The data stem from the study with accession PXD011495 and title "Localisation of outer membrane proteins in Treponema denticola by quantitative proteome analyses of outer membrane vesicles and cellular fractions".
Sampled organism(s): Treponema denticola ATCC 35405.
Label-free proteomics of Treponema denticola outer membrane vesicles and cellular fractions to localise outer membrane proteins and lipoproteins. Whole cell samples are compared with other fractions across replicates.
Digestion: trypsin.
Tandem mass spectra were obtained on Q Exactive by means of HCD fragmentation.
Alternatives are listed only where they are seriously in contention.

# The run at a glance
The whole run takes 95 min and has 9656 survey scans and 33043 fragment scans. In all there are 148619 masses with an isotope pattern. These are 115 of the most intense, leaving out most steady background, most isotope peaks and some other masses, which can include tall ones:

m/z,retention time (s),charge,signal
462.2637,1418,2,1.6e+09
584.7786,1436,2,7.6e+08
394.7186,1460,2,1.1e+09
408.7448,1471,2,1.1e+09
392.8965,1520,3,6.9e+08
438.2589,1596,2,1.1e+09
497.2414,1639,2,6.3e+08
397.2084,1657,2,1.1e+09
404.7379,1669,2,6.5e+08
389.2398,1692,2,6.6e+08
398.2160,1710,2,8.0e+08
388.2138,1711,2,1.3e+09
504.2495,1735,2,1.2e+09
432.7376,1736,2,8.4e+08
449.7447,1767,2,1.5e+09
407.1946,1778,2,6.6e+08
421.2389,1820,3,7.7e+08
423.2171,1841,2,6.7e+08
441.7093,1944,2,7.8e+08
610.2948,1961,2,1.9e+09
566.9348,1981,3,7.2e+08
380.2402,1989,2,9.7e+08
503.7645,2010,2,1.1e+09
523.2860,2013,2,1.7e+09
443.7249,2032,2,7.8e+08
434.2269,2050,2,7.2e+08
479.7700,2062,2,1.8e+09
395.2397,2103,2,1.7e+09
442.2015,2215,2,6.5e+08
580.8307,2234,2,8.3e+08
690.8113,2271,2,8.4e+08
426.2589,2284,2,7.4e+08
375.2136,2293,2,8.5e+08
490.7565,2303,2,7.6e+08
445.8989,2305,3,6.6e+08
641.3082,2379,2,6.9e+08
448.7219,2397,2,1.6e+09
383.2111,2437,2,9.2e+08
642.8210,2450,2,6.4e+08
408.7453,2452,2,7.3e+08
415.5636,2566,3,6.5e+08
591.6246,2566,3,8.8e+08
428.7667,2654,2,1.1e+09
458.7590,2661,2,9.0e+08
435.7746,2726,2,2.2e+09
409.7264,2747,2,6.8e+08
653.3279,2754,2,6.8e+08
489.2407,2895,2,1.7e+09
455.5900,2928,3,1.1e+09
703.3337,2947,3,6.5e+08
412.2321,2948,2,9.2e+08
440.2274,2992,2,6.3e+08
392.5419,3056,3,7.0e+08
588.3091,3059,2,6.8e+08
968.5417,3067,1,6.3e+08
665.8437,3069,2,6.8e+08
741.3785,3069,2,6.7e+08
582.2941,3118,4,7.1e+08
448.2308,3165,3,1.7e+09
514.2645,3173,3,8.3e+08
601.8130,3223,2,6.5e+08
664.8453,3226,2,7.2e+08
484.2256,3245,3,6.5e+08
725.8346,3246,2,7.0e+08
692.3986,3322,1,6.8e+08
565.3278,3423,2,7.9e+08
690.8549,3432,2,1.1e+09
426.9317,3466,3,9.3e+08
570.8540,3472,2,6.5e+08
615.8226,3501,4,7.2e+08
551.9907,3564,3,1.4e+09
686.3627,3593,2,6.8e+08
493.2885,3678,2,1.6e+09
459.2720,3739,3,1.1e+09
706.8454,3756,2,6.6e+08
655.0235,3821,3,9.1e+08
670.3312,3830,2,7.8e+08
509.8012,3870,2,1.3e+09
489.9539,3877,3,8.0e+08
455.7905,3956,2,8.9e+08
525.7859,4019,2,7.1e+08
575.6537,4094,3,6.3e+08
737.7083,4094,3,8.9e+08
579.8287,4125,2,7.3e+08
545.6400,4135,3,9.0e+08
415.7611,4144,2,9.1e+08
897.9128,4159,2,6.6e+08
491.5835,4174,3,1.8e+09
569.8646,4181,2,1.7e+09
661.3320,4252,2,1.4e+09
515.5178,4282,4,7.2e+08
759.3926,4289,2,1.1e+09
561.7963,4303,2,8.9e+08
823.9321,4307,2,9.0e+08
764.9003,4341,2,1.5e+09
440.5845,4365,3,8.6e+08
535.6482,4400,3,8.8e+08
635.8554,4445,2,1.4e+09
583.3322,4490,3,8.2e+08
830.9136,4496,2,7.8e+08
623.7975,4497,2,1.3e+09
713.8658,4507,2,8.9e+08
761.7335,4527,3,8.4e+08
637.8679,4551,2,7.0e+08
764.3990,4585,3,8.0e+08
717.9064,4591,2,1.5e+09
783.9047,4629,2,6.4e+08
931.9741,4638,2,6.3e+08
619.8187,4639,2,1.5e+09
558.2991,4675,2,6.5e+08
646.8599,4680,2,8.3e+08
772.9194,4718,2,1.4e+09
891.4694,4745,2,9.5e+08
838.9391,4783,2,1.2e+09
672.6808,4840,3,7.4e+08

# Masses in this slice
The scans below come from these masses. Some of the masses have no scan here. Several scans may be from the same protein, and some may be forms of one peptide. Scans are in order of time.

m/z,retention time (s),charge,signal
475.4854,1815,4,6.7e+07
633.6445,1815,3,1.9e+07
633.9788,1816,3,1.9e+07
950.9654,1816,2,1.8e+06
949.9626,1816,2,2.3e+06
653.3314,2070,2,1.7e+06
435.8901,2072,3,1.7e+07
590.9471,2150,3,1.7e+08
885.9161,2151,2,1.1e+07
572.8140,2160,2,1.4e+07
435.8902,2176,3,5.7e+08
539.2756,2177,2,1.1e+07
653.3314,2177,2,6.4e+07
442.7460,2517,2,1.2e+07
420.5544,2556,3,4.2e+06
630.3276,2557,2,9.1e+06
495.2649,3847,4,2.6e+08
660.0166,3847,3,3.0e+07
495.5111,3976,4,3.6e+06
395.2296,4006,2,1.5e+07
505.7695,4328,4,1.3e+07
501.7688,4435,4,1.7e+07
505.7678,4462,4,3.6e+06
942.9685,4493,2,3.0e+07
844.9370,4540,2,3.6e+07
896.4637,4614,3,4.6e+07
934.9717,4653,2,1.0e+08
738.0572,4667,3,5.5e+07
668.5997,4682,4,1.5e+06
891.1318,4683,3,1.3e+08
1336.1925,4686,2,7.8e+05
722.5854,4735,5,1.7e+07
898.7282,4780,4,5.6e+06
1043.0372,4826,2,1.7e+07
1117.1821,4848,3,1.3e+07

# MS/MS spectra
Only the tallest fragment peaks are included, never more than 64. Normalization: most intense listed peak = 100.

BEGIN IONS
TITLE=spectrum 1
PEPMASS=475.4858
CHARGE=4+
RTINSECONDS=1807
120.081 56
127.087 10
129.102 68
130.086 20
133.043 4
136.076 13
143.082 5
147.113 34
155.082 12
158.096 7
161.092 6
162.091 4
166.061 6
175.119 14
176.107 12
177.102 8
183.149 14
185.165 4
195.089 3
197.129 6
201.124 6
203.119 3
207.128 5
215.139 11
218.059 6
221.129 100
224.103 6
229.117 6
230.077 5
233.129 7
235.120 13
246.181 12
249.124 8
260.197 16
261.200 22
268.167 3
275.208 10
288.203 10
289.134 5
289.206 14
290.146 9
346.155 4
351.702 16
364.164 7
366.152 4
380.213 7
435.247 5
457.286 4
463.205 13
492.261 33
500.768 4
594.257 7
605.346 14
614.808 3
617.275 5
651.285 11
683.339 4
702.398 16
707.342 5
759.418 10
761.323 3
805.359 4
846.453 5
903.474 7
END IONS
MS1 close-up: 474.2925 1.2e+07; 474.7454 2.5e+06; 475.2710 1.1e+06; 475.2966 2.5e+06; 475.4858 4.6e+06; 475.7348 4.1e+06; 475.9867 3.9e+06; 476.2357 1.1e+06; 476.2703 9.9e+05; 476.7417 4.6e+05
Ranked matches:
- TFSTPHGGGGPGSGPIGC[Carbamidomethyl]KK (confident)
Identified fragments:
y1+	147.113
y2+	275.208
y4+	492.261
y5+	605.346
y6+	702.398
y6++	351.702
y7+	759.418
y7++	380.213
y8+	846.453
y9+	903.474
y10++	500.768
y14++	614.808
y15++	683.339
b2+	249.124
y1-H2O+	129.102
y1-NH3+	130.086
a2+	221.129
int(GP-CO)	127.087
int(GP)	155.082
int(HG)	195.089
int(GC[Carbamidomethyl])	218.059
int(PH)	235.120
int(GPI)	268.167
int(C[Carbamidomethyl]K)	289.134
int(GC[Carbamidomethyl]K)	346.155
int(PHGGGG)	463.205
imm. F	120.081
imm. C(cam)	133.043

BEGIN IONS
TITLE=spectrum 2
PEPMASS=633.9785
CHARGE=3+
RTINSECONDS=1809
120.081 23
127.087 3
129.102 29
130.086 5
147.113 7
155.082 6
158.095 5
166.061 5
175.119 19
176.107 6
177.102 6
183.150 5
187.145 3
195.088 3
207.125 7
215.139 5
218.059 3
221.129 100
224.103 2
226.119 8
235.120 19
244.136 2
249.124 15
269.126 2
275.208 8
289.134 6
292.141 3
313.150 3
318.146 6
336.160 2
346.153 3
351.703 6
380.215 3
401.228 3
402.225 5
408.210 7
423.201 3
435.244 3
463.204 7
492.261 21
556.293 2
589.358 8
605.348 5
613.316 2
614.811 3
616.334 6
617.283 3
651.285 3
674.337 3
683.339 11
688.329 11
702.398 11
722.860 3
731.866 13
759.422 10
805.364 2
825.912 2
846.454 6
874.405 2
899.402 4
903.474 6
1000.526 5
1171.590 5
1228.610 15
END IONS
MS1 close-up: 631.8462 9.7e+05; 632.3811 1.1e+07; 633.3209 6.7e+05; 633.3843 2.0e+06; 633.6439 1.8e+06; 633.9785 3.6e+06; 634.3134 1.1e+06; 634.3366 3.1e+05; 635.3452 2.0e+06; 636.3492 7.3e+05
Ranked matches:
- TFSTPHGGGGPGSGPIGC[Carbamidomethyl]KK picked at isotope +1 (confident)
Identified fragments:
y1+	147.113
y2+	275.208
y3+	435.244
y4+	492.261
y5+	605.348
y6+	702.398
y6++	351.703
y7+	759.422
y7++	380.215
y8+	846.454
y9+	903.474
y10+	1000.526
y13+	1171.590
y14+	1228.610
y14++	614.811
y15++	683.339
y16++	731.866
y18++	825.912
b2+	249.124
b10+	899.402
y1-H2O+	129.102
y1-NH3+	130.086
y15-H2O++	674.337
y16-H2O++	722.860
b3-H2O+	318.146
a2+	221.129
int(GP-CO)	127.087
int(GP)	155.082
int(HG)	195.088
int(PH-CO)	207.125
int(GC[Carbamidomethyl])	218.059
int(PH)	235.120
int(GGGP)	269.126
int(C[Carbamidomethyl]K)	289.134
int(PHG)	292.141
int(GC[Carbamidomethyl]K)	346.153
int(STPH)	423.201
int(PHGGGG)	463.204
int(PIGC[Carbamidomethyl]K)	556.293
imm. F	120.081

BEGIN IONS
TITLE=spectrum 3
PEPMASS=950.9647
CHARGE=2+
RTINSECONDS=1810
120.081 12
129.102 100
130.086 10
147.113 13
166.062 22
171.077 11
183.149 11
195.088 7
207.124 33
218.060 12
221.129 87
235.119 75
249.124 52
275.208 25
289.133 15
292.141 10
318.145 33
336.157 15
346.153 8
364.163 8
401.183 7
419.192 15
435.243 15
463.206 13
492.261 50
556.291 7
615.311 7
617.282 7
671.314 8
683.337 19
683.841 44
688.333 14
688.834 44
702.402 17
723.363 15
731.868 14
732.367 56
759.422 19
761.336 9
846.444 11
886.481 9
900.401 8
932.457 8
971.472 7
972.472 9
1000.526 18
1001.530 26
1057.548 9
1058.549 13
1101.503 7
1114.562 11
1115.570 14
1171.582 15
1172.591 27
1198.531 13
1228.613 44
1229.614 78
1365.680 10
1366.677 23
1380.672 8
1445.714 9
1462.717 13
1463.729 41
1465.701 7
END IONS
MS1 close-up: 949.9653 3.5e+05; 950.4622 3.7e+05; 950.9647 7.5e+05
Ranked matches:
- TFSTPHGGGGPGSGPIGC[Carbamidomethyl]KK picked at isotope +2 (confident)
Identified fragments:
y1+	147.113
y2+	275.208
y3+	435.243
y4+	492.261
y6+	702.402
y7+	759.422
y8+	846.444
y10+	1000.526
y11+	1057.548
y12+	1114.562
y13+	1171.582
y14+	1228.613
y15+	1365.680
y15++	683.337
y16+	1462.717
y16++	731.868
b2+	249.124
b3+	336.157
b6+	671.314
y1-H2O+	129.102
y1-NH3+	130.086
y16-NH3+	1445.714
y16-NH3++	723.363
b3-H2O+	318.145
b4-H2O+	419.192
a2+	221.129
int(HG)	195.088
int(PH-CO)	207.124
int(GC[Carbamidomethyl])	218.060
int(PH)	235.119
int(C[Carbamidomethyl]K)	289.133
int(PHG)	292.141
int(GC[Carbamidomethyl]K)	346.153
int(PHGGGG)	463.206
int(PIGC[Carbamidomethyl]K)	556.291
imm. F	120.081
y15++ iso1	683.841
y16++ iso1	732.367
y10+ iso1	1001.530
y11+ iso1	1058.549
y12+ iso1	1115.570
y13+ iso1	1172.591
y14+ iso1	1229.614
y15+ iso1	1366.677
y16+ iso1	1463.729

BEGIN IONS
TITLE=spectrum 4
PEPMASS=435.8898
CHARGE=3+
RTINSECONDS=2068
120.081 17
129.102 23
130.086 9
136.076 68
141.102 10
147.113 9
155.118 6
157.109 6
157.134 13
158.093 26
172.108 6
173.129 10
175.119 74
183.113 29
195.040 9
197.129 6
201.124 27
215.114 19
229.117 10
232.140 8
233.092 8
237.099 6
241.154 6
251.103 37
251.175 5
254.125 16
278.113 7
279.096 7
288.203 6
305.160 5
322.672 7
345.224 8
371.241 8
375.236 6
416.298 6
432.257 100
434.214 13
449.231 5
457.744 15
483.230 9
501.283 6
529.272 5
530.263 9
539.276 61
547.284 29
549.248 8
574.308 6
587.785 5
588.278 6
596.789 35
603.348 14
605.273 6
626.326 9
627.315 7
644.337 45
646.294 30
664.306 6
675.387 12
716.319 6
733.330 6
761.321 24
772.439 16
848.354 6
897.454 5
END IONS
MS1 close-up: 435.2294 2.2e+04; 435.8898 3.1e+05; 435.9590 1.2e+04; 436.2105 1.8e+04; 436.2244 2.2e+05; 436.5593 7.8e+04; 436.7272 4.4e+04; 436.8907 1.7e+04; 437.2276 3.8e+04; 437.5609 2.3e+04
Ranked matches:
- LDYNRPDSIGR (confident)
Identified fragments:
y1+	175.119
y2+	232.140
y3+	345.224
y4+	432.257
y5+	547.284
y6+	644.337
y6++	322.672
y8++	457.744
y9++	539.276
y10++	596.789
b2+	229.117
y1-H2O+	157.109
y1-NH3+	158.093
y2-NH3+	215.114
y5-H2O+	529.272
y5-NH3+	530.263
y6-H2O+	626.326
y6-NH3+	627.315
y8-NH3+	897.454
y8-NH3++	449.231
y10-H2O++	587.785
y10-NH3++	588.278
a2+	201.124
int(DY-CO)	251.103
int(YN)	278.113
int(DY)	279.096
int(YNR)	434.214
int(NRPD)	483.230
imm. Y	136.076

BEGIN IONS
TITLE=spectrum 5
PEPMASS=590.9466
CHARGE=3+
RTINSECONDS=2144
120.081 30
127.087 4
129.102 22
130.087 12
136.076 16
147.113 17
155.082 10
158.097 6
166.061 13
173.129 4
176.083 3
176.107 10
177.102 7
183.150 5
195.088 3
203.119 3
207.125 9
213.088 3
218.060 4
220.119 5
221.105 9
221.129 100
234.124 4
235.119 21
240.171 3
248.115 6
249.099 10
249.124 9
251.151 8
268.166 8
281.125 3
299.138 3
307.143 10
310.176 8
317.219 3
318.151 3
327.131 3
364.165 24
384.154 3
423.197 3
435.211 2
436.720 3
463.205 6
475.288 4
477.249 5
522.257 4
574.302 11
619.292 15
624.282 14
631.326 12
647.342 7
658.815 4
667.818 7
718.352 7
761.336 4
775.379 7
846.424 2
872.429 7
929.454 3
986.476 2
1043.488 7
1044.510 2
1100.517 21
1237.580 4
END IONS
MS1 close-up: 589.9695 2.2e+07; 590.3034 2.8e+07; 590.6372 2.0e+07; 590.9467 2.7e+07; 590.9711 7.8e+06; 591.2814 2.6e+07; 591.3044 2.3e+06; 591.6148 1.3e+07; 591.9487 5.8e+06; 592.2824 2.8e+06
Relative to scan 1, this peptide measures about 128.10 Da lighter. The peaks in common include that scan's b2+ and y1+. Shifted by that mass: scan 1's y4+ to 364.165 (y3+ here), y5+ to 477.249 (y4+ here), y6+ to 574.302 (y5+ here), y7+ to 631.326 (y6+ here), y8+ to 718.352 (y7+ here).
Ranked matches:
- TFSTPHGGGGPGSGPIGC[Carbamidomethyl]K (confident)
Identified fragments:
y1+	147.113
y2+	307.143
y3+	364.165
y4+	477.249
y5+	574.302
y6+	631.326
y7+	718.352
y8+	775.379
y9+	872.429
y9++	436.720
y10+	929.454
y11+	986.476
y12+	1043.488
y12++	522.257
y13+	1100.517
y14+	1237.580
y14++	619.292
y15++	667.818
b2+	249.124
y1-H2O+	129.102
y1-NH3+	130.087
y15-H2O++	658.815
a2+	221.129
int(GP-CO)	127.087
int(GP)	155.082
int(HG)	195.088
int(PH-CO)	207.125
int(GC[Carbamidomethyl])	218.060
int(PH)	235.119
int(GPI)	268.166
int(GPGS)	299.138
int(STPH)	423.197
int(PHGGGG)	463.205
imm. F	120.081

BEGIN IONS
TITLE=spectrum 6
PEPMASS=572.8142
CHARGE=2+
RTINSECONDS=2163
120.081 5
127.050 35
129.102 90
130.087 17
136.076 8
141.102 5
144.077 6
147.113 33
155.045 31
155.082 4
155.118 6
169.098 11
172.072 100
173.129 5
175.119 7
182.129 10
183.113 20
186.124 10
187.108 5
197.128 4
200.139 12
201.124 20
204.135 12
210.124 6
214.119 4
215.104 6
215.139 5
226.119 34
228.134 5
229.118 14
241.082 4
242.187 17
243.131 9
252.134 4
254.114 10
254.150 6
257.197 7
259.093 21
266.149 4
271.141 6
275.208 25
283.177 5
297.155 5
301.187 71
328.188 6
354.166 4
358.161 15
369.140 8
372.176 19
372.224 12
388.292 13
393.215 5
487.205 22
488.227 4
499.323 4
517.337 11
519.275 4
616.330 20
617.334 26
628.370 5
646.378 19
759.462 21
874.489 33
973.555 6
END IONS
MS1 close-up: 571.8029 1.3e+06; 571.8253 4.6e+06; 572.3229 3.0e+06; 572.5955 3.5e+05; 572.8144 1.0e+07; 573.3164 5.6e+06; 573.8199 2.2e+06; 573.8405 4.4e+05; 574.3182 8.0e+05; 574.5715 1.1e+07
Ranked matches:
- GNVDIEELKK (confident)
Identified fragments:
y1+	147.113
y2+	275.208
y3+	388.292
y4+	517.337
y5+	646.378
y6+	759.462
y7+	874.489
y8+	973.555
b2+	172.072
b3+	271.141
y1-H2O+	129.102
y1-NH3+	130.087
y2-H2O+	257.197
y4-H2O+	499.323
y5-H2O+	628.370
b2-NH3+	155.045
b3-NH3+	254.114
b4-NH3+	369.140
a2+	144.077
int(VDI)	328.188
int(IEE-H2O)	354.166
int(DIE)	358.161
int(IEE)	372.176
int(DIEE)	487.205

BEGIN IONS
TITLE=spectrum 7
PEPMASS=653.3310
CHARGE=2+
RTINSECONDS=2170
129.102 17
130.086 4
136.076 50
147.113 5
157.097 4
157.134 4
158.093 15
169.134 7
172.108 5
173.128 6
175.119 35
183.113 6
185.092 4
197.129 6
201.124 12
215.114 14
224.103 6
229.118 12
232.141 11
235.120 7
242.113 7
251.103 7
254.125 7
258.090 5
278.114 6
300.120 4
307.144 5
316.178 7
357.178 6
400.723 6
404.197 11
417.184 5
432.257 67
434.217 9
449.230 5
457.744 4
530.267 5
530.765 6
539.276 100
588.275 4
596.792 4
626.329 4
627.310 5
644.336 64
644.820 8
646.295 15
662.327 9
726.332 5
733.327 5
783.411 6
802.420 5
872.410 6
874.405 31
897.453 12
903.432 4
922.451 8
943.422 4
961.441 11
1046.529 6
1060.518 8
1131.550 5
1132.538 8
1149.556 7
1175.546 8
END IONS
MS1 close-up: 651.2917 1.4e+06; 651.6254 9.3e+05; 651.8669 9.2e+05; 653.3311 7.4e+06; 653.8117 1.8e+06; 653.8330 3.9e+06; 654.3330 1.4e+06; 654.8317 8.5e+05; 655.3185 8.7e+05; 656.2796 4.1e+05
Same neutral mass as scan 4, in a different charge state, but 2 min later. The peaks in common include that scan's b2+, y1+, y2+, y4+, y6+, y8++, y9++ and y10++.
Ranked matches:
- LDYNRPDSIGR (confident)
Identified fragments:
y1+	175.119
y2+	232.141
y4+	432.257
y6+	644.336
y7++	400.723
y8++	457.744
y9++	539.276
y10++	596.792
b2+	229.118
b5+	662.327
b7+	874.405
b8+	961.441
b10+	1131.550
y1-NH3+	158.093
y2-NH3+	215.114
y6-H2O+	626.329
y6-NH3+	627.310
y7-NH3+	783.411
y8-NH3+	897.453
y8-NH3++	449.230
y9-NH3+	1060.518
y9-NH3++	530.765
y10-NH3+	1175.546
y10-NH3++	588.275
b8-H2O+	943.422
a2+	201.124
prec-NH3++	644.820
int(YN)	278.114
int(PDS)	300.120
int(YNR)	434.217
imm. Y	136.076

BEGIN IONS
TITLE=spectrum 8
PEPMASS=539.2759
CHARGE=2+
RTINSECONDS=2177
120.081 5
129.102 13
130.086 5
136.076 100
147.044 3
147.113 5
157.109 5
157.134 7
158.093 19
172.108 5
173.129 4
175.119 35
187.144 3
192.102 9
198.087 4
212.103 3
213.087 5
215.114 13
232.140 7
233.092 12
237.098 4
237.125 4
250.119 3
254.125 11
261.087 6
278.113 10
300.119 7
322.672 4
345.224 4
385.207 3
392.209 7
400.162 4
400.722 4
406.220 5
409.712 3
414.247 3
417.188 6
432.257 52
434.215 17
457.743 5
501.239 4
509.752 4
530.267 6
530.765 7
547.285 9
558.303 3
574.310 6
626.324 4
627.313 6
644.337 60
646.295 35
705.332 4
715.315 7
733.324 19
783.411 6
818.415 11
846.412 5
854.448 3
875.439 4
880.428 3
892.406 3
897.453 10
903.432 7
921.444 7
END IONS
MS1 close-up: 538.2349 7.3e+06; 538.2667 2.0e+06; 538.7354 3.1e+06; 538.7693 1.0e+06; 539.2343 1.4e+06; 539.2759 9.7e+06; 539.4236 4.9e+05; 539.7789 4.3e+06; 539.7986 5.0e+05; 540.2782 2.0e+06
Relative to scan 7, this peptide measures about 228.11 Da lighter. The two peak together, so the shorter may have broken off the longer in the ion source. The peaks in common include scan 7's y1+, y2+, y4+, y6+, y7++ and y8++. Shifted by that mass: scan 7's b5+ to 434.215 (b3+ here), b7+ to 646.295 (b5+ here), b8+ to 733.324 (b6+ here), b10+ to 903.432 (b8+ here).
Ranked matches:
- YNRPDSIGR (confident)
Identified fragments:
y1+	175.119
y2+	232.140
y3+	345.224
y4+	432.257
y5+	547.285
y6+	644.337
y6++	322.672
y7++	400.722
y8++	457.743
b2+	278.113
b3+	434.215
b5+	646.295
b6+	733.324
b7+	846.412
b8+	903.432
y1-H2O+	157.109
y1-NH3+	158.093
y2-NH3+	215.114
y4-H2O+	414.247
y6-H2O+	626.324
y6-NH3+	627.313
y7-NH3+	783.411
y7-NH3++	392.209
y8-NH3+	897.453
b2-NH3+	261.087
b3-NH3+	417.188
b6-H2O+	715.315
a2+	250.119
a3+	406.220
a6+	705.332
a7+	818.415
a8+	875.439
prec-H2O++	530.267
prec-NH3++	530.765
int(PD)	213.087
int(PDS)	300.119
imm. Y	136.076

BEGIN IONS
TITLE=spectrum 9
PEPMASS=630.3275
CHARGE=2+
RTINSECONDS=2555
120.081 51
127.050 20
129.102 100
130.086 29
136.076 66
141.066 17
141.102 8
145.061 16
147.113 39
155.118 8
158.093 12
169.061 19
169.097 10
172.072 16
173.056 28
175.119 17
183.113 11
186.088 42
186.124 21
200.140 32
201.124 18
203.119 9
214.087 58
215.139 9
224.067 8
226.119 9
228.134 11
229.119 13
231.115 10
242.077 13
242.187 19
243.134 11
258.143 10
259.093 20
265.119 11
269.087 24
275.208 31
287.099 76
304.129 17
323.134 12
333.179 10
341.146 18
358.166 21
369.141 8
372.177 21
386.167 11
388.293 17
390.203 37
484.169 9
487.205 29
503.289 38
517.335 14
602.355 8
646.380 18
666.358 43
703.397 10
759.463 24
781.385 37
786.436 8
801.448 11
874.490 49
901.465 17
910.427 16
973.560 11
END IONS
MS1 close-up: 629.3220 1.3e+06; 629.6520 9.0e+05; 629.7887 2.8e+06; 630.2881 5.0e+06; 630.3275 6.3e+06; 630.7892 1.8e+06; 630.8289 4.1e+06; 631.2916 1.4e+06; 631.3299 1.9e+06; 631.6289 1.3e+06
Against scan 6, the neutral mass is about 115.03 Da heavier. The peaks in common include that scan's y1+, y2+, y3+, y4+, y5+, y6+, y7+ and y8+. Moved by the same mass: that scan's b2+ to 287.099 (b3+ here), b3+ to 386.167 (b4+ here).
Ranked matches:
- DGNVDIEELKK (confident)
Identified fragments:
y1+	147.113
y2+	275.208
y3+	388.293
y4+	517.335
y5+	646.380
y6+	759.463
y7+	874.490
y8+	973.560
b2+	173.056
b3+	287.099
b4+	386.167
y1-H2O+	129.102
y1-NH3+	130.086
b3-H2O+	269.087
b4-NH3+	369.141
b5-NH3+	484.169
a2+	145.061
int(IEE)	372.177
int(DIEE)	487.205

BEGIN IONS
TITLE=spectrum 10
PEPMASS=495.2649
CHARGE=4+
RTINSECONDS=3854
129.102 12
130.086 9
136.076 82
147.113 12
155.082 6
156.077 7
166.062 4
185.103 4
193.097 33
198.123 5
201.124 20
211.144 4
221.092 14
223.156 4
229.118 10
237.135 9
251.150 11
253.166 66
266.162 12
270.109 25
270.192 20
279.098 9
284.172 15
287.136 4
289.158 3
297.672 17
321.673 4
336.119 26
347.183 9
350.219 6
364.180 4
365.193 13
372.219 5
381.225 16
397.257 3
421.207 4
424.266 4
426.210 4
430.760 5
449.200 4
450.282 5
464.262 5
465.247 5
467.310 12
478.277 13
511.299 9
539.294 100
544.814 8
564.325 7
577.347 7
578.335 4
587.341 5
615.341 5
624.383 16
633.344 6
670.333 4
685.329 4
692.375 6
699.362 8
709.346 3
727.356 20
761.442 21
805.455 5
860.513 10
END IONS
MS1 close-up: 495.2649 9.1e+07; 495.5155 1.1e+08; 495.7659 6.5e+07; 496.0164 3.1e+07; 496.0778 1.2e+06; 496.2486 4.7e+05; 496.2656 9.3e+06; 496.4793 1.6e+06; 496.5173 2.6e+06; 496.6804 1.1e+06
Ranked matches:
- LRPGDMGYDIVHLNLHK (confident)
Identified fragments:
y1+	147.113
y2+	284.172
y3+	397.257
y4+	511.299
y5+	624.383
y6+	761.442
y6++	381.225
y7+	860.513
y7++	430.760
y9++	544.814
b2+	270.192
b4+	424.266
b5+	539.294
b6+	670.333
b7+	727.356
b7++	364.180
y1-H2O+	129.102
y1-NH3+	130.086
y2-H2O+	266.162
b2-NH3+	253.166
b3-NH3+	350.219
b7-H2O+	709.346
a7+	699.362
int(PG)	155.082
int(GY-CO)	193.097
int(DI-CO)	201.124
int(GY)	221.092
int(HL-CO)	223.156
int(DI)	229.118
int(VH)	237.135
int(HL)	251.150
int(PGD)	270.109
int(YD)	279.098
int(GYD)	336.119
int(HLN)	365.193
int(RPGD)	426.210
int(GYDI)	449.200
int(VHLN)	464.262
int(DIVH)	465.247
int(HLNL)	478.277
imm. Y	136.076

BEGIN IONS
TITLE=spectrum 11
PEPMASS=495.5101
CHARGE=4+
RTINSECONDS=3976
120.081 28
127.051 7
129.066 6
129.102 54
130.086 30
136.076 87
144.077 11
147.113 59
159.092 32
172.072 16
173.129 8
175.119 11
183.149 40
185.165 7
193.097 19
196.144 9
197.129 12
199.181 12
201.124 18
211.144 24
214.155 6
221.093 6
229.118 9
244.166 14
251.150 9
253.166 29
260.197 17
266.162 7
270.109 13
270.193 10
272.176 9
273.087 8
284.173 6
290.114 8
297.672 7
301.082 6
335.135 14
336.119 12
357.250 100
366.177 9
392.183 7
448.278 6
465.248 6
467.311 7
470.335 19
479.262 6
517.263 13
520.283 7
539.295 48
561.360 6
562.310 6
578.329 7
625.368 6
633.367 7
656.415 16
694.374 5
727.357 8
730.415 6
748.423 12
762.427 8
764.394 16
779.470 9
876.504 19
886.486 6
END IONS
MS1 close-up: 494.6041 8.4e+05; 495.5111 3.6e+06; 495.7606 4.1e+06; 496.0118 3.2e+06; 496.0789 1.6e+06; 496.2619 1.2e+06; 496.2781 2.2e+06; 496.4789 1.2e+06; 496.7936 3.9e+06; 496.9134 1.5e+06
Compared with scan 10, the neutral mass is about 0.98 Da heavier. Recurring here: that scan's b2+, b5+, b7+, y1+ and y2+. Shifted by that mass: that scan's y5+ to 625.368, y6+ to 762.427.
Ranked matches:
- LRPGDMGYDIVHLN[Deamidated]LHK (fairly confident)
Identified fragments:
y1+	147.113
y2+	284.173
y5+	625.368
y6+	762.427
b2+	270.193
b5+	539.295
b7+	727.357
y1-H2O+	129.102
y1-NH3+	130.086
y2-H2O+	266.162
b2-NH3+	253.166
b3-H2O++	175.119
int(PGD)	270.109
int(GYD)	336.119
int(HLN[Deamidated])	366.177
int(YDI)	392.183
int(DIVH)	465.248
int(HLN[Deamidated]L)	479.262
imm. Y	136.076

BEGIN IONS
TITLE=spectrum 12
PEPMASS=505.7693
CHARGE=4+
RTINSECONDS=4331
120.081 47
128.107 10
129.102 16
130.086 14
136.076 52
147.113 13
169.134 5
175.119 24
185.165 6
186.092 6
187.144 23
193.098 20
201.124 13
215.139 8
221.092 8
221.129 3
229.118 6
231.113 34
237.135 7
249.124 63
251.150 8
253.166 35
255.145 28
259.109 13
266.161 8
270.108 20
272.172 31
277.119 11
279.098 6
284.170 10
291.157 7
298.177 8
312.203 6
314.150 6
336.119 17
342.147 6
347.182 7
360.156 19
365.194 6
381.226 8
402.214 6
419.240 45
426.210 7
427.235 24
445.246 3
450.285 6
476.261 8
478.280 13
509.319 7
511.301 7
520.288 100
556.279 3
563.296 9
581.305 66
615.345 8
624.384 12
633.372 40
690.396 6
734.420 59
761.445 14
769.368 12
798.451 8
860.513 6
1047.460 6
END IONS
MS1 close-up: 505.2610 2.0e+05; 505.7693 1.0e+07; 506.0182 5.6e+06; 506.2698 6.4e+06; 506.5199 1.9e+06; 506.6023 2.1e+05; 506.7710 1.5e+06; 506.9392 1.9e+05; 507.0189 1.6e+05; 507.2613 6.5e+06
Relative to scan 10, the neutral mass is about 42.02 Da heavier. Shared peaks include scan 10's y1+, y2+, y4+, y5+, y6+, y6++ and y7+. Shifted by that mass: that scan's b2+ to 312.203, b5+ to 581.305, b7+ to 769.368.
Ranked matches:
- [Acetyl]-LRPGDMGYDIVHLNLHK (leaning)
Identified fragments:
y1+	147.113
y2+	284.170
y4+	511.301
y5+	624.384
y6+	761.445
y6++	381.226
y7+	860.513
b2+	312.203
b5+	581.305
b5++	291.157
b7+	769.368
b9+	1047.460
y1-H2O+	129.102
y1-NH3+	130.086
y2-H2O+	266.161
b5-H2O+	563.296
a1+	128.107
int(PGD)	270.108
int(GYD)	336.119
int(HLN)	365.194
int(RPGD)	426.210
int(HLNL)	478.280
imm. Y	136.076

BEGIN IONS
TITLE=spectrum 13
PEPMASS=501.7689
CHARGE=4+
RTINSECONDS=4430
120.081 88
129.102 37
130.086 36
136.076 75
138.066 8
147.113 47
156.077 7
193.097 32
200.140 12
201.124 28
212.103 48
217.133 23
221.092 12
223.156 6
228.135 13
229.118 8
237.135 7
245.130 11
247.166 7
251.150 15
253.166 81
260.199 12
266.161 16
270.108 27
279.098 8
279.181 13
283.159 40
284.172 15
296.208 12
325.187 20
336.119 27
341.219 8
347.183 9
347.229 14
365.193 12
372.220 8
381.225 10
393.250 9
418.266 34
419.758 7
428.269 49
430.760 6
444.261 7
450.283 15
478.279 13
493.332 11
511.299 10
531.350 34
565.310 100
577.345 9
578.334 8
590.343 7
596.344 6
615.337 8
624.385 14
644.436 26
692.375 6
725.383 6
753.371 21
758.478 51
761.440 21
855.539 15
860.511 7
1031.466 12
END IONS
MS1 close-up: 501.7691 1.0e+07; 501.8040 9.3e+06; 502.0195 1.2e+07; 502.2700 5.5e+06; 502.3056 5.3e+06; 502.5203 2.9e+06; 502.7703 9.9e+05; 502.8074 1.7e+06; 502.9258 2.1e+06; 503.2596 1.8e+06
Compared with scan 10, the neutral mass is about 26.02 Da heavier. The peaks in common include that scan's y1+, y2+, y4+, y5+, y6+, y6++, y7+ and y7++. Moved by the same mass: that scan's b2+ to 296.208, b4+ to 450.283, b5+ to 565.310, b7+ to 753.371.
Ranked matches:
- [Delta:H(2)C(2)]-LRPGDMGYDIVHLNLHK (fairly confident)
Identified fragments:
y1+	147.113
y2+	284.172
y4+	511.299
y5+	624.385
y6+	761.440
y6++	381.225
y7+	860.511
y7++	430.760
b2+	296.208
b4+	450.283
b5+	565.310
b5++	283.159
b7+	753.371
b9+	1031.466
y1-H2O+	129.102
y1-NH3+	130.086
y2-H2O+	266.161
b2-NH3+	279.181
b4-NH3++	217.133
int(PGD)	270.108
int(GYD)	336.119
int(LNL)	341.219
int(HLN)	365.193
int(HLNL)	478.279
imm. Y	136.076

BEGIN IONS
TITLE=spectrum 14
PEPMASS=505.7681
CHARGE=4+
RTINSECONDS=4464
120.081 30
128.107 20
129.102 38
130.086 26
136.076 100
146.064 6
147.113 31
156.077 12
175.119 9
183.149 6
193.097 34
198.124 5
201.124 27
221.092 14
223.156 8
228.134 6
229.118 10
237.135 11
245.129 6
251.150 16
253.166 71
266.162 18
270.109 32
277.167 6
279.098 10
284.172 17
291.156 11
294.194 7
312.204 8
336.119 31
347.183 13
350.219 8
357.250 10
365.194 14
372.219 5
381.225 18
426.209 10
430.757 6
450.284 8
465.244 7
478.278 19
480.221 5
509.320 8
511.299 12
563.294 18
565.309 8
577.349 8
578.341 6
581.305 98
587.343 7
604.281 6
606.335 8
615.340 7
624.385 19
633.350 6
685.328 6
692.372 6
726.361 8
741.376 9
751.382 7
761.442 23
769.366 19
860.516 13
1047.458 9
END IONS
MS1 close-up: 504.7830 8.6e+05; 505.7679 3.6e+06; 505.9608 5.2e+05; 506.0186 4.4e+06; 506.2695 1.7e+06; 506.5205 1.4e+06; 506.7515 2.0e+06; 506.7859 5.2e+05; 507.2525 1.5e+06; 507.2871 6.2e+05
Compared with scan 10, the neutral mass is about 42.01 Da heavier. Recurring here: scan 10's y1+, y2+, y4+, y5+, y6+, y6++, y7+ and y7++. Moved by the same mass: that scan's b2+ to 312.204, b5+ to 581.305, b7+ to 769.366.
Ranked matches:
- [Acetyl]-LRPGDMGYDIVHLNLHK (leaning)
Identified fragments:
y1+	147.113
y2+	284.172
y4+	511.299
y5+	624.385
y6+	761.442
y6++	381.225
y7+	860.516
y7++	430.757
b2+	312.204
b5+	581.305
b5++	291.156
b7+	769.366
b9+	1047.458
y1-H2O+	129.102
y1-NH3+	130.086
y2-H2O+	266.162
b2-H2O+	294.194
b5-H2O+	563.294
a1+	128.107
a7+	741.376
int(GY-CO)	193.097
int(DI-CO)	201.124
int(GY)	221.092
int(HL-CO)	223.156
int(LN)	228.134
int(DI)	229.118
int(VH)	237.135
int(HL)	251.150
int(PGD)	270.109
int(YD)	279.098
int(GYD)	336.119
int(IVH)	350.219
int(HLN)	365.194
int(RPGD)	426.209
int(DIVH)	465.244
int(HLNL)	478.278
imm. Y	136.076

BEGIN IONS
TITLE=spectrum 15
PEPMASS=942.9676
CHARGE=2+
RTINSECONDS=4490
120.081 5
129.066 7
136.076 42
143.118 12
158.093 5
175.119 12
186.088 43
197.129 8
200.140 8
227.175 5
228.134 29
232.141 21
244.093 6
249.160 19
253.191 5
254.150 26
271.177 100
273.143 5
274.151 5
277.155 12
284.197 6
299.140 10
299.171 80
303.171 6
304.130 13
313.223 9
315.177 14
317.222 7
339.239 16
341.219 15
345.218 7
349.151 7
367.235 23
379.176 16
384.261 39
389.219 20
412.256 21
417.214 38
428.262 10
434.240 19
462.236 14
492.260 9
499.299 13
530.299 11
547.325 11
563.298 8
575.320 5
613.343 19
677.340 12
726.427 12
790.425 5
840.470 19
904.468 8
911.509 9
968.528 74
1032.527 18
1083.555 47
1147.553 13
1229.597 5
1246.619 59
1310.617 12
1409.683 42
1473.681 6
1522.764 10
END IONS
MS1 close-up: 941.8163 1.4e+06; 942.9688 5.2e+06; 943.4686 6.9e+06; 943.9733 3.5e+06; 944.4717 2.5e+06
Ranked matches:
- AGGLLYYDGANLNAIM[Oxidation]GR (confident)
Identified fragments:
y1+	175.119
y2+	232.141
y3+	379.176
y4+	492.260
y5+	563.298
y6+	677.340
y7+	790.425
y8+	904.468
y10+	1032.527
y11+	1147.553
y12+	1310.617
y13+	1473.681
b2+	129.066
b3+	186.088
b4+	299.171
b5+	412.256
b6+	575.320
y3-CH4SO+	315.177
y4-CH4SO+	428.262
y5-CH4SO+	499.299
y6-CH4SO+	613.343
y7-CH4SO+	726.427
y8-CH4SO+	840.470
y9-CH4SO+	911.509
y10-CH4SO+	968.528
y11-CH4SO+	1083.555
y12-CH4SO+	1246.619
y13-CH4SO+	1409.683
y14-CH4SO+	1522.764
a3+	158.093
a4+	271.177
a5+	384.261
a6+	547.325
int(GGL)	228.134
int(DGA)	244.093
int(GLL)	284.197
int(GGLL)	341.219
imm. Y	136.076

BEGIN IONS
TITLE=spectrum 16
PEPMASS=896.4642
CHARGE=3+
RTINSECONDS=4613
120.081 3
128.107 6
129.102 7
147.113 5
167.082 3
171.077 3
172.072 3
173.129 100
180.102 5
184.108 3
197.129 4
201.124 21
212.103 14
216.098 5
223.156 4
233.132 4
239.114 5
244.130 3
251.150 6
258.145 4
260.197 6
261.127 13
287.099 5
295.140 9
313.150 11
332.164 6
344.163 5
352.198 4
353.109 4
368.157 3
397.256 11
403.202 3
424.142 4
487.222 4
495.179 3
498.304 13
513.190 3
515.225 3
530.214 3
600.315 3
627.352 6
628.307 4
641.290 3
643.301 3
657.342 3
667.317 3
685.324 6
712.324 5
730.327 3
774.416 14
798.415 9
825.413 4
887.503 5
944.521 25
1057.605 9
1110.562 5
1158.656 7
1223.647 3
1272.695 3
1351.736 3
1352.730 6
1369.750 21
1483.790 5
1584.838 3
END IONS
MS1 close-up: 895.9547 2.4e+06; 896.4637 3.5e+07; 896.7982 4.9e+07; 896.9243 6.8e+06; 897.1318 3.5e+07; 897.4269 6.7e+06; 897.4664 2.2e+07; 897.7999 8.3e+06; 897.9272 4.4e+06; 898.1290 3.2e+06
Ranked matches:
- TVGNDTAALM[Oxidation]LTNPNTLGLFETHIK (confident)
Identified fragments:
y1+	147.113
y2+	260.197
y3+	397.256
y4+	498.304
y5+	627.352
y6+	774.416
y7+	887.503
y8+	944.521
y9+	1057.605
y10+	1158.656
y11+	1272.695
y12+	1369.750
y13+	1483.790
y14+	1584.838
b2+	201.124
b3+	258.145
y1-H2O+	129.102
y12-H2O+	1351.736
y12-NH3+	1352.730
b7-H2O+	641.290
b8-H2O+	712.324
b9-H2O+	825.413
a2+	173.129
int(GN)	172.072
int(NP-CO)	184.108
int(NP)	212.103
int(TN)	216.098
int(HI-CO)	223.156
int(LM[Oxidation]-CO)	233.132
int(TH)	239.114
int(TAA)	244.130
int(HI)	251.150
int(LM[Oxidation])	261.127
int(GND)	287.099
int(TNP-H2O)	295.140
int(TNP)	313.150
int(ALM[Oxidation])	332.164
int(THI)	352.198
int(ETH)	368.157
int(AALM[Oxidation])	403.202
int(FETH)	515.225
imm. F	120.081

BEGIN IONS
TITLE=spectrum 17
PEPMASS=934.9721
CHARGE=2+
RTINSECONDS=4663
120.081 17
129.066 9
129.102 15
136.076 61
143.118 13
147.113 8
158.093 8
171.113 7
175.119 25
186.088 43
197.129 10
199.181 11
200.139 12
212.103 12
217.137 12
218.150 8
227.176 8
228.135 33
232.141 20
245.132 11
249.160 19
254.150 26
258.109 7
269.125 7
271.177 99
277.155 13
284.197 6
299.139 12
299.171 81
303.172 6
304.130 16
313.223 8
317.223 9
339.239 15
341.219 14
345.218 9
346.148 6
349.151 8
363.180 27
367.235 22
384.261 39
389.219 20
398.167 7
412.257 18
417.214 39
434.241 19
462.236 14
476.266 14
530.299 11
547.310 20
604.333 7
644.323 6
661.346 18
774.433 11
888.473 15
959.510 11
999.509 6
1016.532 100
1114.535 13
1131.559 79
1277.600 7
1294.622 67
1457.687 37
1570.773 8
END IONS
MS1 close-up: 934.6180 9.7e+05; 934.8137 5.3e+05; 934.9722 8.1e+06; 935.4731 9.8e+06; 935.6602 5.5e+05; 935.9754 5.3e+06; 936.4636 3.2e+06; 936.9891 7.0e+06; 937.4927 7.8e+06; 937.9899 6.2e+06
Compared with scan 15, this peptide measures about 15.99 Da lighter. The peaks in common include that scan's b2+, b3+, b4+, b5+, y1+ and y2+. Moved by the same mass: that scan's y3+ to 363.180, y4+ to 476.266, y6+ to 661.346, y7+ to 774.433, y8+ to 888.473.
Ranked matches:
- AGGLLYYDGANLNAIMGR (confident)
Identified fragments:
y1+	175.119
y2+	232.141
y3+	363.180
y4+	476.266
y6+	661.346
y7+	774.433
y8+	888.473
y9+	959.510
y10+	1016.532
y11+	1131.559
y12+	1294.622
y13+	1457.687
y14+	1570.773
b2+	129.066
b3+	186.088
b4+	299.171
b5+	412.257
y6-NH3+	644.323
y10-NH3+	999.509
y11-NH3+	1114.535
y12-NH3+	1277.600
a3+	158.093
a4+	271.177
a5+	384.261
int(GL-CO)	143.118
int(GL)	171.113
int(LL-CO)	199.181
int(NL-CO)	200.139
int(IM-CO)	217.137
int(LL)	227.176
int(NL)	228.135
int(IM)	245.132
int(LY-CO)	249.160
int(LY)	277.155
int(GLL)	284.197
int(GGLL)	341.219
imm. Y	136.076

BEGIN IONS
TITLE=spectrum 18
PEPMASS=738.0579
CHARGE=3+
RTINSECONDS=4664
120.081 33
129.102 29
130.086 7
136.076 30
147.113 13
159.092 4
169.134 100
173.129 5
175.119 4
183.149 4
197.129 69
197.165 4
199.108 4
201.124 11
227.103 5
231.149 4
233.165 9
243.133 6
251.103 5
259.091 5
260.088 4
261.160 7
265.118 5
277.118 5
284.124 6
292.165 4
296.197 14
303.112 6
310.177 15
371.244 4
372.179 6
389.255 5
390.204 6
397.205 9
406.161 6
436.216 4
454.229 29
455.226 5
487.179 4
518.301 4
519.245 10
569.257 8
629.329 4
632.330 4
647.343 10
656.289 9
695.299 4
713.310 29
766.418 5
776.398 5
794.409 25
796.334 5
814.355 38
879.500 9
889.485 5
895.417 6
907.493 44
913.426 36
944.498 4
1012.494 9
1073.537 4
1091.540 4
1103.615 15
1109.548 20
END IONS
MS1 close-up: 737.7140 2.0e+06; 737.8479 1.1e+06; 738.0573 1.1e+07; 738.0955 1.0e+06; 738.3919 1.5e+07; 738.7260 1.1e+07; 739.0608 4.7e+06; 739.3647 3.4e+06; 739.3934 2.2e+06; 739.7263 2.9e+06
Ranked matches:
- KFLEEFLPVPVVTGSDGSYK (confident)
Identified fragments:
y1+	147.113
y2+	310.177
y3+	397.205
y3++	199.108
y4+	454.229
y5+	569.257
y6+	656.289
y7+	713.310
y8+	814.355
y9+	913.426
y10+	1012.494
y11+	1109.548
b3+	389.255
b4+	518.301
b5+	647.343
b6+	794.409
b7+	907.493
b9+	1103.615
y1-H2O+	129.102
y1-NH3+	130.086
y2-H2O+	292.165
y4-H2O+	436.216
y7-H2O+	695.299
y9-H2O+	895.417
y11-H2O+	1091.540
b3-H2O+	371.244
b5-H2O+	629.329
b6-H2O+	776.398
b7-H2O+	889.485
a6+	766.418
a7+	879.500
int(PV-CO)	169.134
int(VT-CO)	173.129
int(PV)	197.129
int(VT)	201.124
int(FL-CO)	233.165
int(LE)	243.133
int(SY)	251.103
int(EE)	259.091
int(GSD)	260.088
int(FL)	261.160
int(EF)	277.118
int(VPV)	296.197
int(LEE)	372.179
int(FLE)	390.204
int(EEF)	406.161
int(FLEE)	519.245
imm. F	120.081
imm. Y	136.076

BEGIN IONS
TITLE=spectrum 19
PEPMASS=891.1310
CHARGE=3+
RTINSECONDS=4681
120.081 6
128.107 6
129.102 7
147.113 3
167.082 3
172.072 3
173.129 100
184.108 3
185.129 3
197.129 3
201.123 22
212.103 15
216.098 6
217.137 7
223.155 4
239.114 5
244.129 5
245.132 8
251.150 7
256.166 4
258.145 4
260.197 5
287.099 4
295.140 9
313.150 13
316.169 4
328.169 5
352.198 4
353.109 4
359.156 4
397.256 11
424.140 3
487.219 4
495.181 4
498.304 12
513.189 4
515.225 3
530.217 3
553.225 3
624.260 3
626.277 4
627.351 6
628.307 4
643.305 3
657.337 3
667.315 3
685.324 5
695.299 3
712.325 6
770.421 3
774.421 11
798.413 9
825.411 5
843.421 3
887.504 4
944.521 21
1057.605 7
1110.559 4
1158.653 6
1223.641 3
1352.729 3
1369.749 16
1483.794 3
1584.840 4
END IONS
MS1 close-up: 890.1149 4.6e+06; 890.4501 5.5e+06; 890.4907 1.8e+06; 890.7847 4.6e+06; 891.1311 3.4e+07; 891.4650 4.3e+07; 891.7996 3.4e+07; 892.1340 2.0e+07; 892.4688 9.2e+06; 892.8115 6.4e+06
Against scan 16, the neutral mass is about 16.00 Da lighter. Shared peaks include that scan's y6+, y7+, y8+, y9+, y10+, y12+, y13+ and y14+.
Ranked matches:
- TVGNDTAALMLTNPNTLGLFETHIK (confident)
Identified fragments:
y1+	147.113
y2+	260.197
y3+	397.256
y4+	498.304
y5+	627.351
y6+	774.421
y7+	887.504
y8+	944.521
y9+	1057.605
y10+	1158.653
y12+	1369.749
y13+	1483.794
y14+	1584.840
b2+	201.123
b3+	258.145
b5+	487.219
b9+	843.421
y1-H2O+	129.102
y12-NH3+	1352.729
b8-H2O+	712.325
b9-H2O+	825.411
a2+	173.129
int(GN)	172.072
int(NP-CO)	184.108
int(AL)	185.129
int(NP)	212.103
int(TN)	216.098
int(LM-CO)	217.137
int(HI-CO)	223.155
int(TH)	239.114
int(TAA)	244.129
int(LM)	245.132
int(HI)	251.150
int(AAL)	256.166
int(GND)	287.099
int(TNP-H2O)	295.140
int(TNP)	313.150
int(ALM)	316.169
int(THI)	352.198
int(DTAA)	359.156
int(FETH)	515.225
imm. F	120.081

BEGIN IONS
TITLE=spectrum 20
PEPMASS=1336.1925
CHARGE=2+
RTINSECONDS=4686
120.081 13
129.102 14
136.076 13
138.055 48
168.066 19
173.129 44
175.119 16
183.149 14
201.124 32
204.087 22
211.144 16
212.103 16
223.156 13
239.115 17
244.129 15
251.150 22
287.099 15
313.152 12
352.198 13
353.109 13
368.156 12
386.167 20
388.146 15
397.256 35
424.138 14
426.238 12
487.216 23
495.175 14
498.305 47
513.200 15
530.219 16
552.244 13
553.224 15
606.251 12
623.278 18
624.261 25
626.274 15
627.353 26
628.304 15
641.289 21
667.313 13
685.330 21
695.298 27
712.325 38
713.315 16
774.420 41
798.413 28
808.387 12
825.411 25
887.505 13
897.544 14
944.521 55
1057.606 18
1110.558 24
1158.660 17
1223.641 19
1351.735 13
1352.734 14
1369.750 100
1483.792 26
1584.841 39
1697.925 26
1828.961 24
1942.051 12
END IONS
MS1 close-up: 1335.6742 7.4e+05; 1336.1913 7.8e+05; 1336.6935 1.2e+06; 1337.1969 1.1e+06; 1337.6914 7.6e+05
The same neutral mass as scan 19, in a different charge state and at about the same time. Recurring here: that scan's y6+, y7+, y8+, y9+, y10+, y12+, y13+ and y14+.
Ranked matches:
- TVGNDTAALMLTNPNTLGLFETHIK (confident)
Identified fragments:
y3+	397.256
y4+	498.305
y5+	627.353
y6+	774.420
y7+	887.505
y8+	944.521
y9+	1057.606
y10+	1158.660
y12+	1369.750
y13+	1483.792
y14+	1584.841
y15+	1697.925
y16+	1828.961
y17+	1942.051
b2+	201.124
b5+	487.216
y1-H2O+	129.102
y12-H2O+	1351.735
y12-NH3+	1352.734
b7-H2O+	641.289
b8-H2O+	712.325
b8-NH3+	713.315
b9-H2O+	825.411
a2+	173.129
int(NP)	212.103
int(HI-CO)	223.156
int(TH)	239.115
int(TAA)	244.129
int(HI)	251.150
int(GND)	287.099
int(TNP)	313.152
int(THI)	352.198
int(ETH)	368.156
int(VGND)	386.167
int(GNDT)	388.146
int(LTNP)	426.238
imm. F	120.081

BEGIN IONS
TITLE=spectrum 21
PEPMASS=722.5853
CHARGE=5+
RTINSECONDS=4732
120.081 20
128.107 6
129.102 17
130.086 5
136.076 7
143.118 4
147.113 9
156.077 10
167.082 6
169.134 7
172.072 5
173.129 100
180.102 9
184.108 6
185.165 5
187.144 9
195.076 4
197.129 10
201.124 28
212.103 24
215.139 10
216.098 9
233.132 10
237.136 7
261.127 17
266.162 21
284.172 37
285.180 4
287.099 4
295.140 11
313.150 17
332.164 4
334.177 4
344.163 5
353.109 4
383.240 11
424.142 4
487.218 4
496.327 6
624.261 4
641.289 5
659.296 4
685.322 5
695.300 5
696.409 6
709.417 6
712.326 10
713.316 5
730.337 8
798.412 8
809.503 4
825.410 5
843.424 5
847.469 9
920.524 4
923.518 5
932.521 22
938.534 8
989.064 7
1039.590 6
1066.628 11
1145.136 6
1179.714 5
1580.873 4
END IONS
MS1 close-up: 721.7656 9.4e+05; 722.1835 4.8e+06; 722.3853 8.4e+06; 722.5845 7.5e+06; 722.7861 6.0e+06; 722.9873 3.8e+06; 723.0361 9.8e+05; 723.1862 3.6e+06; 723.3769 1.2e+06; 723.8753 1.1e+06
Ranked matches:
- TVGNDTAALM[Oxidation]LTNPNTLGLFETHIKEIAEIVHK picked at isotope +2 (confident)
Identified fragments:
y1+	147.113
y2+	284.172
y3+	383.240
y4+	496.327
y6+	696.409
y8+	938.534
y9+	1066.628
y10+	1179.714
y12++	709.417
y14++	847.469
y16++	932.521
y17++	989.064
y18++	1039.590
y20++	1145.136
b2+	201.124
b5+	487.218
b7+	659.296
b8+	730.337
b9+	843.424
y1-H2O+	129.102
y1-NH3+	130.086
y2-H2O+	266.162
y8-H2O+	920.524
y16-H2O++	923.518
b7-H2O+	641.289
b8-H2O+	712.326
b8-NH3+	713.316
b9-H2O+	825.410
a2+	173.129
int(GN)	172.072
int(NP-CO)	184.108
int(LT-CO)	187.144
int(LT-H2O)	197.129
int(NP)	212.103
int(LT)	215.139
int(TN)	216.098
int(LM[Oxidation]-CO)	233.132
int(VH)	237.136
int(LM[Oxidation])	261.127
int(GND)	287.099
int(TNP-H2O)	295.140
int(TNP)	313.150
int(ALM[Oxidation])	332.164
imm. F	120.081

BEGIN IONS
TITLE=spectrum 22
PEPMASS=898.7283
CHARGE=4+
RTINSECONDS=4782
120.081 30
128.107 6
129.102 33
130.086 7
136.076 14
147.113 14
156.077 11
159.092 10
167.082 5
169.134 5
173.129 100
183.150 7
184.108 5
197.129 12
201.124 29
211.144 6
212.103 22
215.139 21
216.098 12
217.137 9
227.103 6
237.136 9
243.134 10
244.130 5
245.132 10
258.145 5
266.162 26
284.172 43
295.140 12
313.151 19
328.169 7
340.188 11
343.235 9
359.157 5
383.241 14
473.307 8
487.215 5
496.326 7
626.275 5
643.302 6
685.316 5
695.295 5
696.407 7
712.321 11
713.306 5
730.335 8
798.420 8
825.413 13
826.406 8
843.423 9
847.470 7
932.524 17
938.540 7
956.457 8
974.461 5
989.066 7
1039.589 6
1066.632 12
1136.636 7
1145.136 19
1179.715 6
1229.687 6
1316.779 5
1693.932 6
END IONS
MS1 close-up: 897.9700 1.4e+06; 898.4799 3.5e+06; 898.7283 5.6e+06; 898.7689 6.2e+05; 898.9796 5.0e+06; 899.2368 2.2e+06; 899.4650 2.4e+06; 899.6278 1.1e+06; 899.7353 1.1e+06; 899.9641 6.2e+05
Ranked matches:
- TVGNDTAALMLTNPNTLGLFETHIKEIAEIVHK picked at isotope +1 (fairly confident)
- TVGNDTAALMLTN[Deamidated]PNTLGLFETHIKEIAEIVHK (doubtful)
Identified fragments for the leading candidate:
y1+	147.113
y2+	284.172
y3+	383.241
y4+	496.326
y6+	696.407
y8+	938.540
y9+	1066.632
y10+	1179.715
y11+	1316.779
y14+	1693.932
y14++	847.470
y16++	932.524
y17++	989.066
y18++	1039.589
y20++	1145.136
b2+	201.124
b3+	258.145
b5+	487.215
b8+	730.335
b9+	843.423
b10+	974.461
y1-H2O+	129.102
y1-NH3+	130.086
y2-H2O+	266.162
b8-H2O+	712.321
b8-NH3+	713.306
b9-H2O+	825.413
b10-H2O+	956.457
a2+	173.129
int(NP-CO)	184.108
int(LT-H2O)	197.129
int(NP)	212.103
int(LT)	215.139
int(TN)	216.098
int(LM-CO)	217.137
int(VH)	237.136
int(EI)	243.134
int(TAA)	244.130
int(LM)	245.132
int(TNP-H2O)	295.140
int(TNP)	313.151
int(DTAA)	359.157
imm. F	120.081

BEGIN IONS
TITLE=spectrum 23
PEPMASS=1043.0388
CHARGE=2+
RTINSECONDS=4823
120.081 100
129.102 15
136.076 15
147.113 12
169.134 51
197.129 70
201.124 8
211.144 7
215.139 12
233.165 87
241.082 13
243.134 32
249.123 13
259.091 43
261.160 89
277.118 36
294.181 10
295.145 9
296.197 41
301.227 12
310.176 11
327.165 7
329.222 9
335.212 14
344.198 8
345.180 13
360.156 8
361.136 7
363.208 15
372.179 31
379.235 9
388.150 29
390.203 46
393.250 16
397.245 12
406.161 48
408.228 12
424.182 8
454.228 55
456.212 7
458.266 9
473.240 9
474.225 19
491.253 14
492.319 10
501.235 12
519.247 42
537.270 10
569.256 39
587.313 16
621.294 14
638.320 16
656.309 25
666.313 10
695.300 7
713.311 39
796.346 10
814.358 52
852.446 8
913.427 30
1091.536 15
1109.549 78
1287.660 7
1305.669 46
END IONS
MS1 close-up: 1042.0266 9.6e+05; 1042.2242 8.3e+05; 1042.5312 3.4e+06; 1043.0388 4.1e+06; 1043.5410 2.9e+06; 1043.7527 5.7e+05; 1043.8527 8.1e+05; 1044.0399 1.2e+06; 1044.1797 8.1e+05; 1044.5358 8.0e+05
Ranked matches:
- FLEEFLPVPVVTGSDGSYK picked at isotope +1 (confident)
Identified fragments:
y1+	147.113
y2+	310.176
y4+	454.228
y5+	569.256
y7+	713.311
y8+	814.358
y9+	913.427
y11+	1109.549
y13+	1305.669
b2+	261.160
b3+	390.203
b4+	519.247
b5+	666.313
y1-H2O+	129.102
y7-H2O+	695.300
y8-H2O+	796.346
y11-H2O+	1091.536
y13-H2O+	1287.660
b4-H2O+	501.235
a2+	233.165
a4+	491.253
a5+	638.320
int(PV-CO)	169.134
int(PV)	197.129
int(VT)	201.124
int(LP)	211.144
int(LE-CO)	215.139
int(EE-H2O)	241.082
int(LE)	243.134
int(EF-CO)	249.123
int(EE)	259.091
int(EF)	277.118
int(PVP)	294.181
int(VPV)	296.197
int(VTGS)	345.180
int(TGSD)	361.136
int(LEE)	372.179
int(EEF-H2O)	388.150
int(PVPV)	393.250
int(PVVT)	397.245
int(EEF)	406.161
int(PVPVV)	492.319
imm. F	120.081
imm. Y	136.076

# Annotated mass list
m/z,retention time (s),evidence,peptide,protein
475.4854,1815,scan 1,TFSTPHGGGGPGSGPIGC[Carbamidomethyl]KK,gcvPB
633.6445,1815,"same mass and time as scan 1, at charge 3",TFSTPHGGGGPGSGPIGC[Carbamidomethyl]KK,gcvPB
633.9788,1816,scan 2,TFSTPHGGGGPGSGPIGC[Carbamidomethyl]KK picked at isotope +1,gcvPB
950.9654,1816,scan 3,TFSTPHGGGGPGSGPIGC[Carbamidomethyl]KK picked at isotope +2,gcvPB
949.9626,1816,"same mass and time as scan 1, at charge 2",TFSTPHGGGGPGSGPIGC[Carbamidomethyl]KK,gcvPB
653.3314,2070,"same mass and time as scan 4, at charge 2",LDYNRPDSIGR,gcvPB
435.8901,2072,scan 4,LDYNRPDSIGR,gcvPB
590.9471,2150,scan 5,TFSTPHGGGGPGSGPIGC[Carbamidomethyl]K,gcvPB
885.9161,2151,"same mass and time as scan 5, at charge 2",TFSTPHGGGGPGSGPIGC[Carbamidomethyl]K,gcvPB
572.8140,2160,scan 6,GNVDIEELKK,gcvPB
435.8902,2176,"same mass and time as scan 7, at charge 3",LDYNRPDSIGR,gcvPB
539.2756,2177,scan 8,YNRPDSIGR,gcvPB
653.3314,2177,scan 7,LDYNRPDSIGR,gcvPB
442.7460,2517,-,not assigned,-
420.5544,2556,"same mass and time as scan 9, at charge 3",DGNVDIEELKK,gcvPB
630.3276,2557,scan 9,DGNVDIEELKK,gcvPB
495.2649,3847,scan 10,LRPGDMGYDIVHLNLHK,gcvPB
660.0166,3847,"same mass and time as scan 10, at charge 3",LRPGDMGYDIVHLNLHK,gcvPB
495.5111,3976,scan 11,LRPGDMGYDIVHLN[Deamidated]LHK,gcvPB
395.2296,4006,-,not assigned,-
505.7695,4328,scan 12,[Acetyl]-LRPGDMGYDIVHLNLHK (uncertain),"gcvPB, if the peptide is right"
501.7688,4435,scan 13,[Delta:H(2)C(2)]-LRPGDMGYDIVHLNLHK,gcvPB
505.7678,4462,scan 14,[Acetyl]-LRPGDMGYDIVHLNLHK (uncertain),"gcvPB, if the peptide is right"
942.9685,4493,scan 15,AGGLLYYDGANLNAIM[Oxidation]GR,gcvPB
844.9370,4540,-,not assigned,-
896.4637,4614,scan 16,TVGNDTAALM[Oxidation]LTNPNTLGLFETHIK,gcvPB
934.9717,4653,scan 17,AGGLLYYDGANLNAIMGR,gcvPB
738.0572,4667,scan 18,KFLEEFLPVPVVTGSDGSYK,gcvPB
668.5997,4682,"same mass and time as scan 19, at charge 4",TVGNDTAALMLTNPNTLGLFETHIK,gcvPB
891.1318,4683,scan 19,TVGNDTAALMLTNPNTLGLFETHIK,gcvPB
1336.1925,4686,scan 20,TVGNDTAALMLTNPNTLGLFETHIK,gcvPB
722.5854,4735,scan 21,TVGNDTAALM[Oxidation]LTNPNTLGLFETHIKEIAEIVHK picked at isotope +2,gcvPB
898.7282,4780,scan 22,TVGNDTAALMLTNPNTLGLFETHIKEIAEIVHK picked at isotope +1,gcvPB
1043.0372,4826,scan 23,FLEEFLPVPVVTGSDGSYK picked at isotope +1,gcvPB
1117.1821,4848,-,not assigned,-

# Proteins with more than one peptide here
- Scans 1, 2, 3, 4, 5, 6, 7, 8, 9, 10, 11, 13, 15, 16, 17, 18, 19, 20, 21, 22 and 23: 12 peptides of Probable glycine dehydrogenase (decarboxylating) subunit 2 (gcvPB, P62031). These scans cover residues 186-314 of its 482 residues. Scans 12 and 14 may belong here too.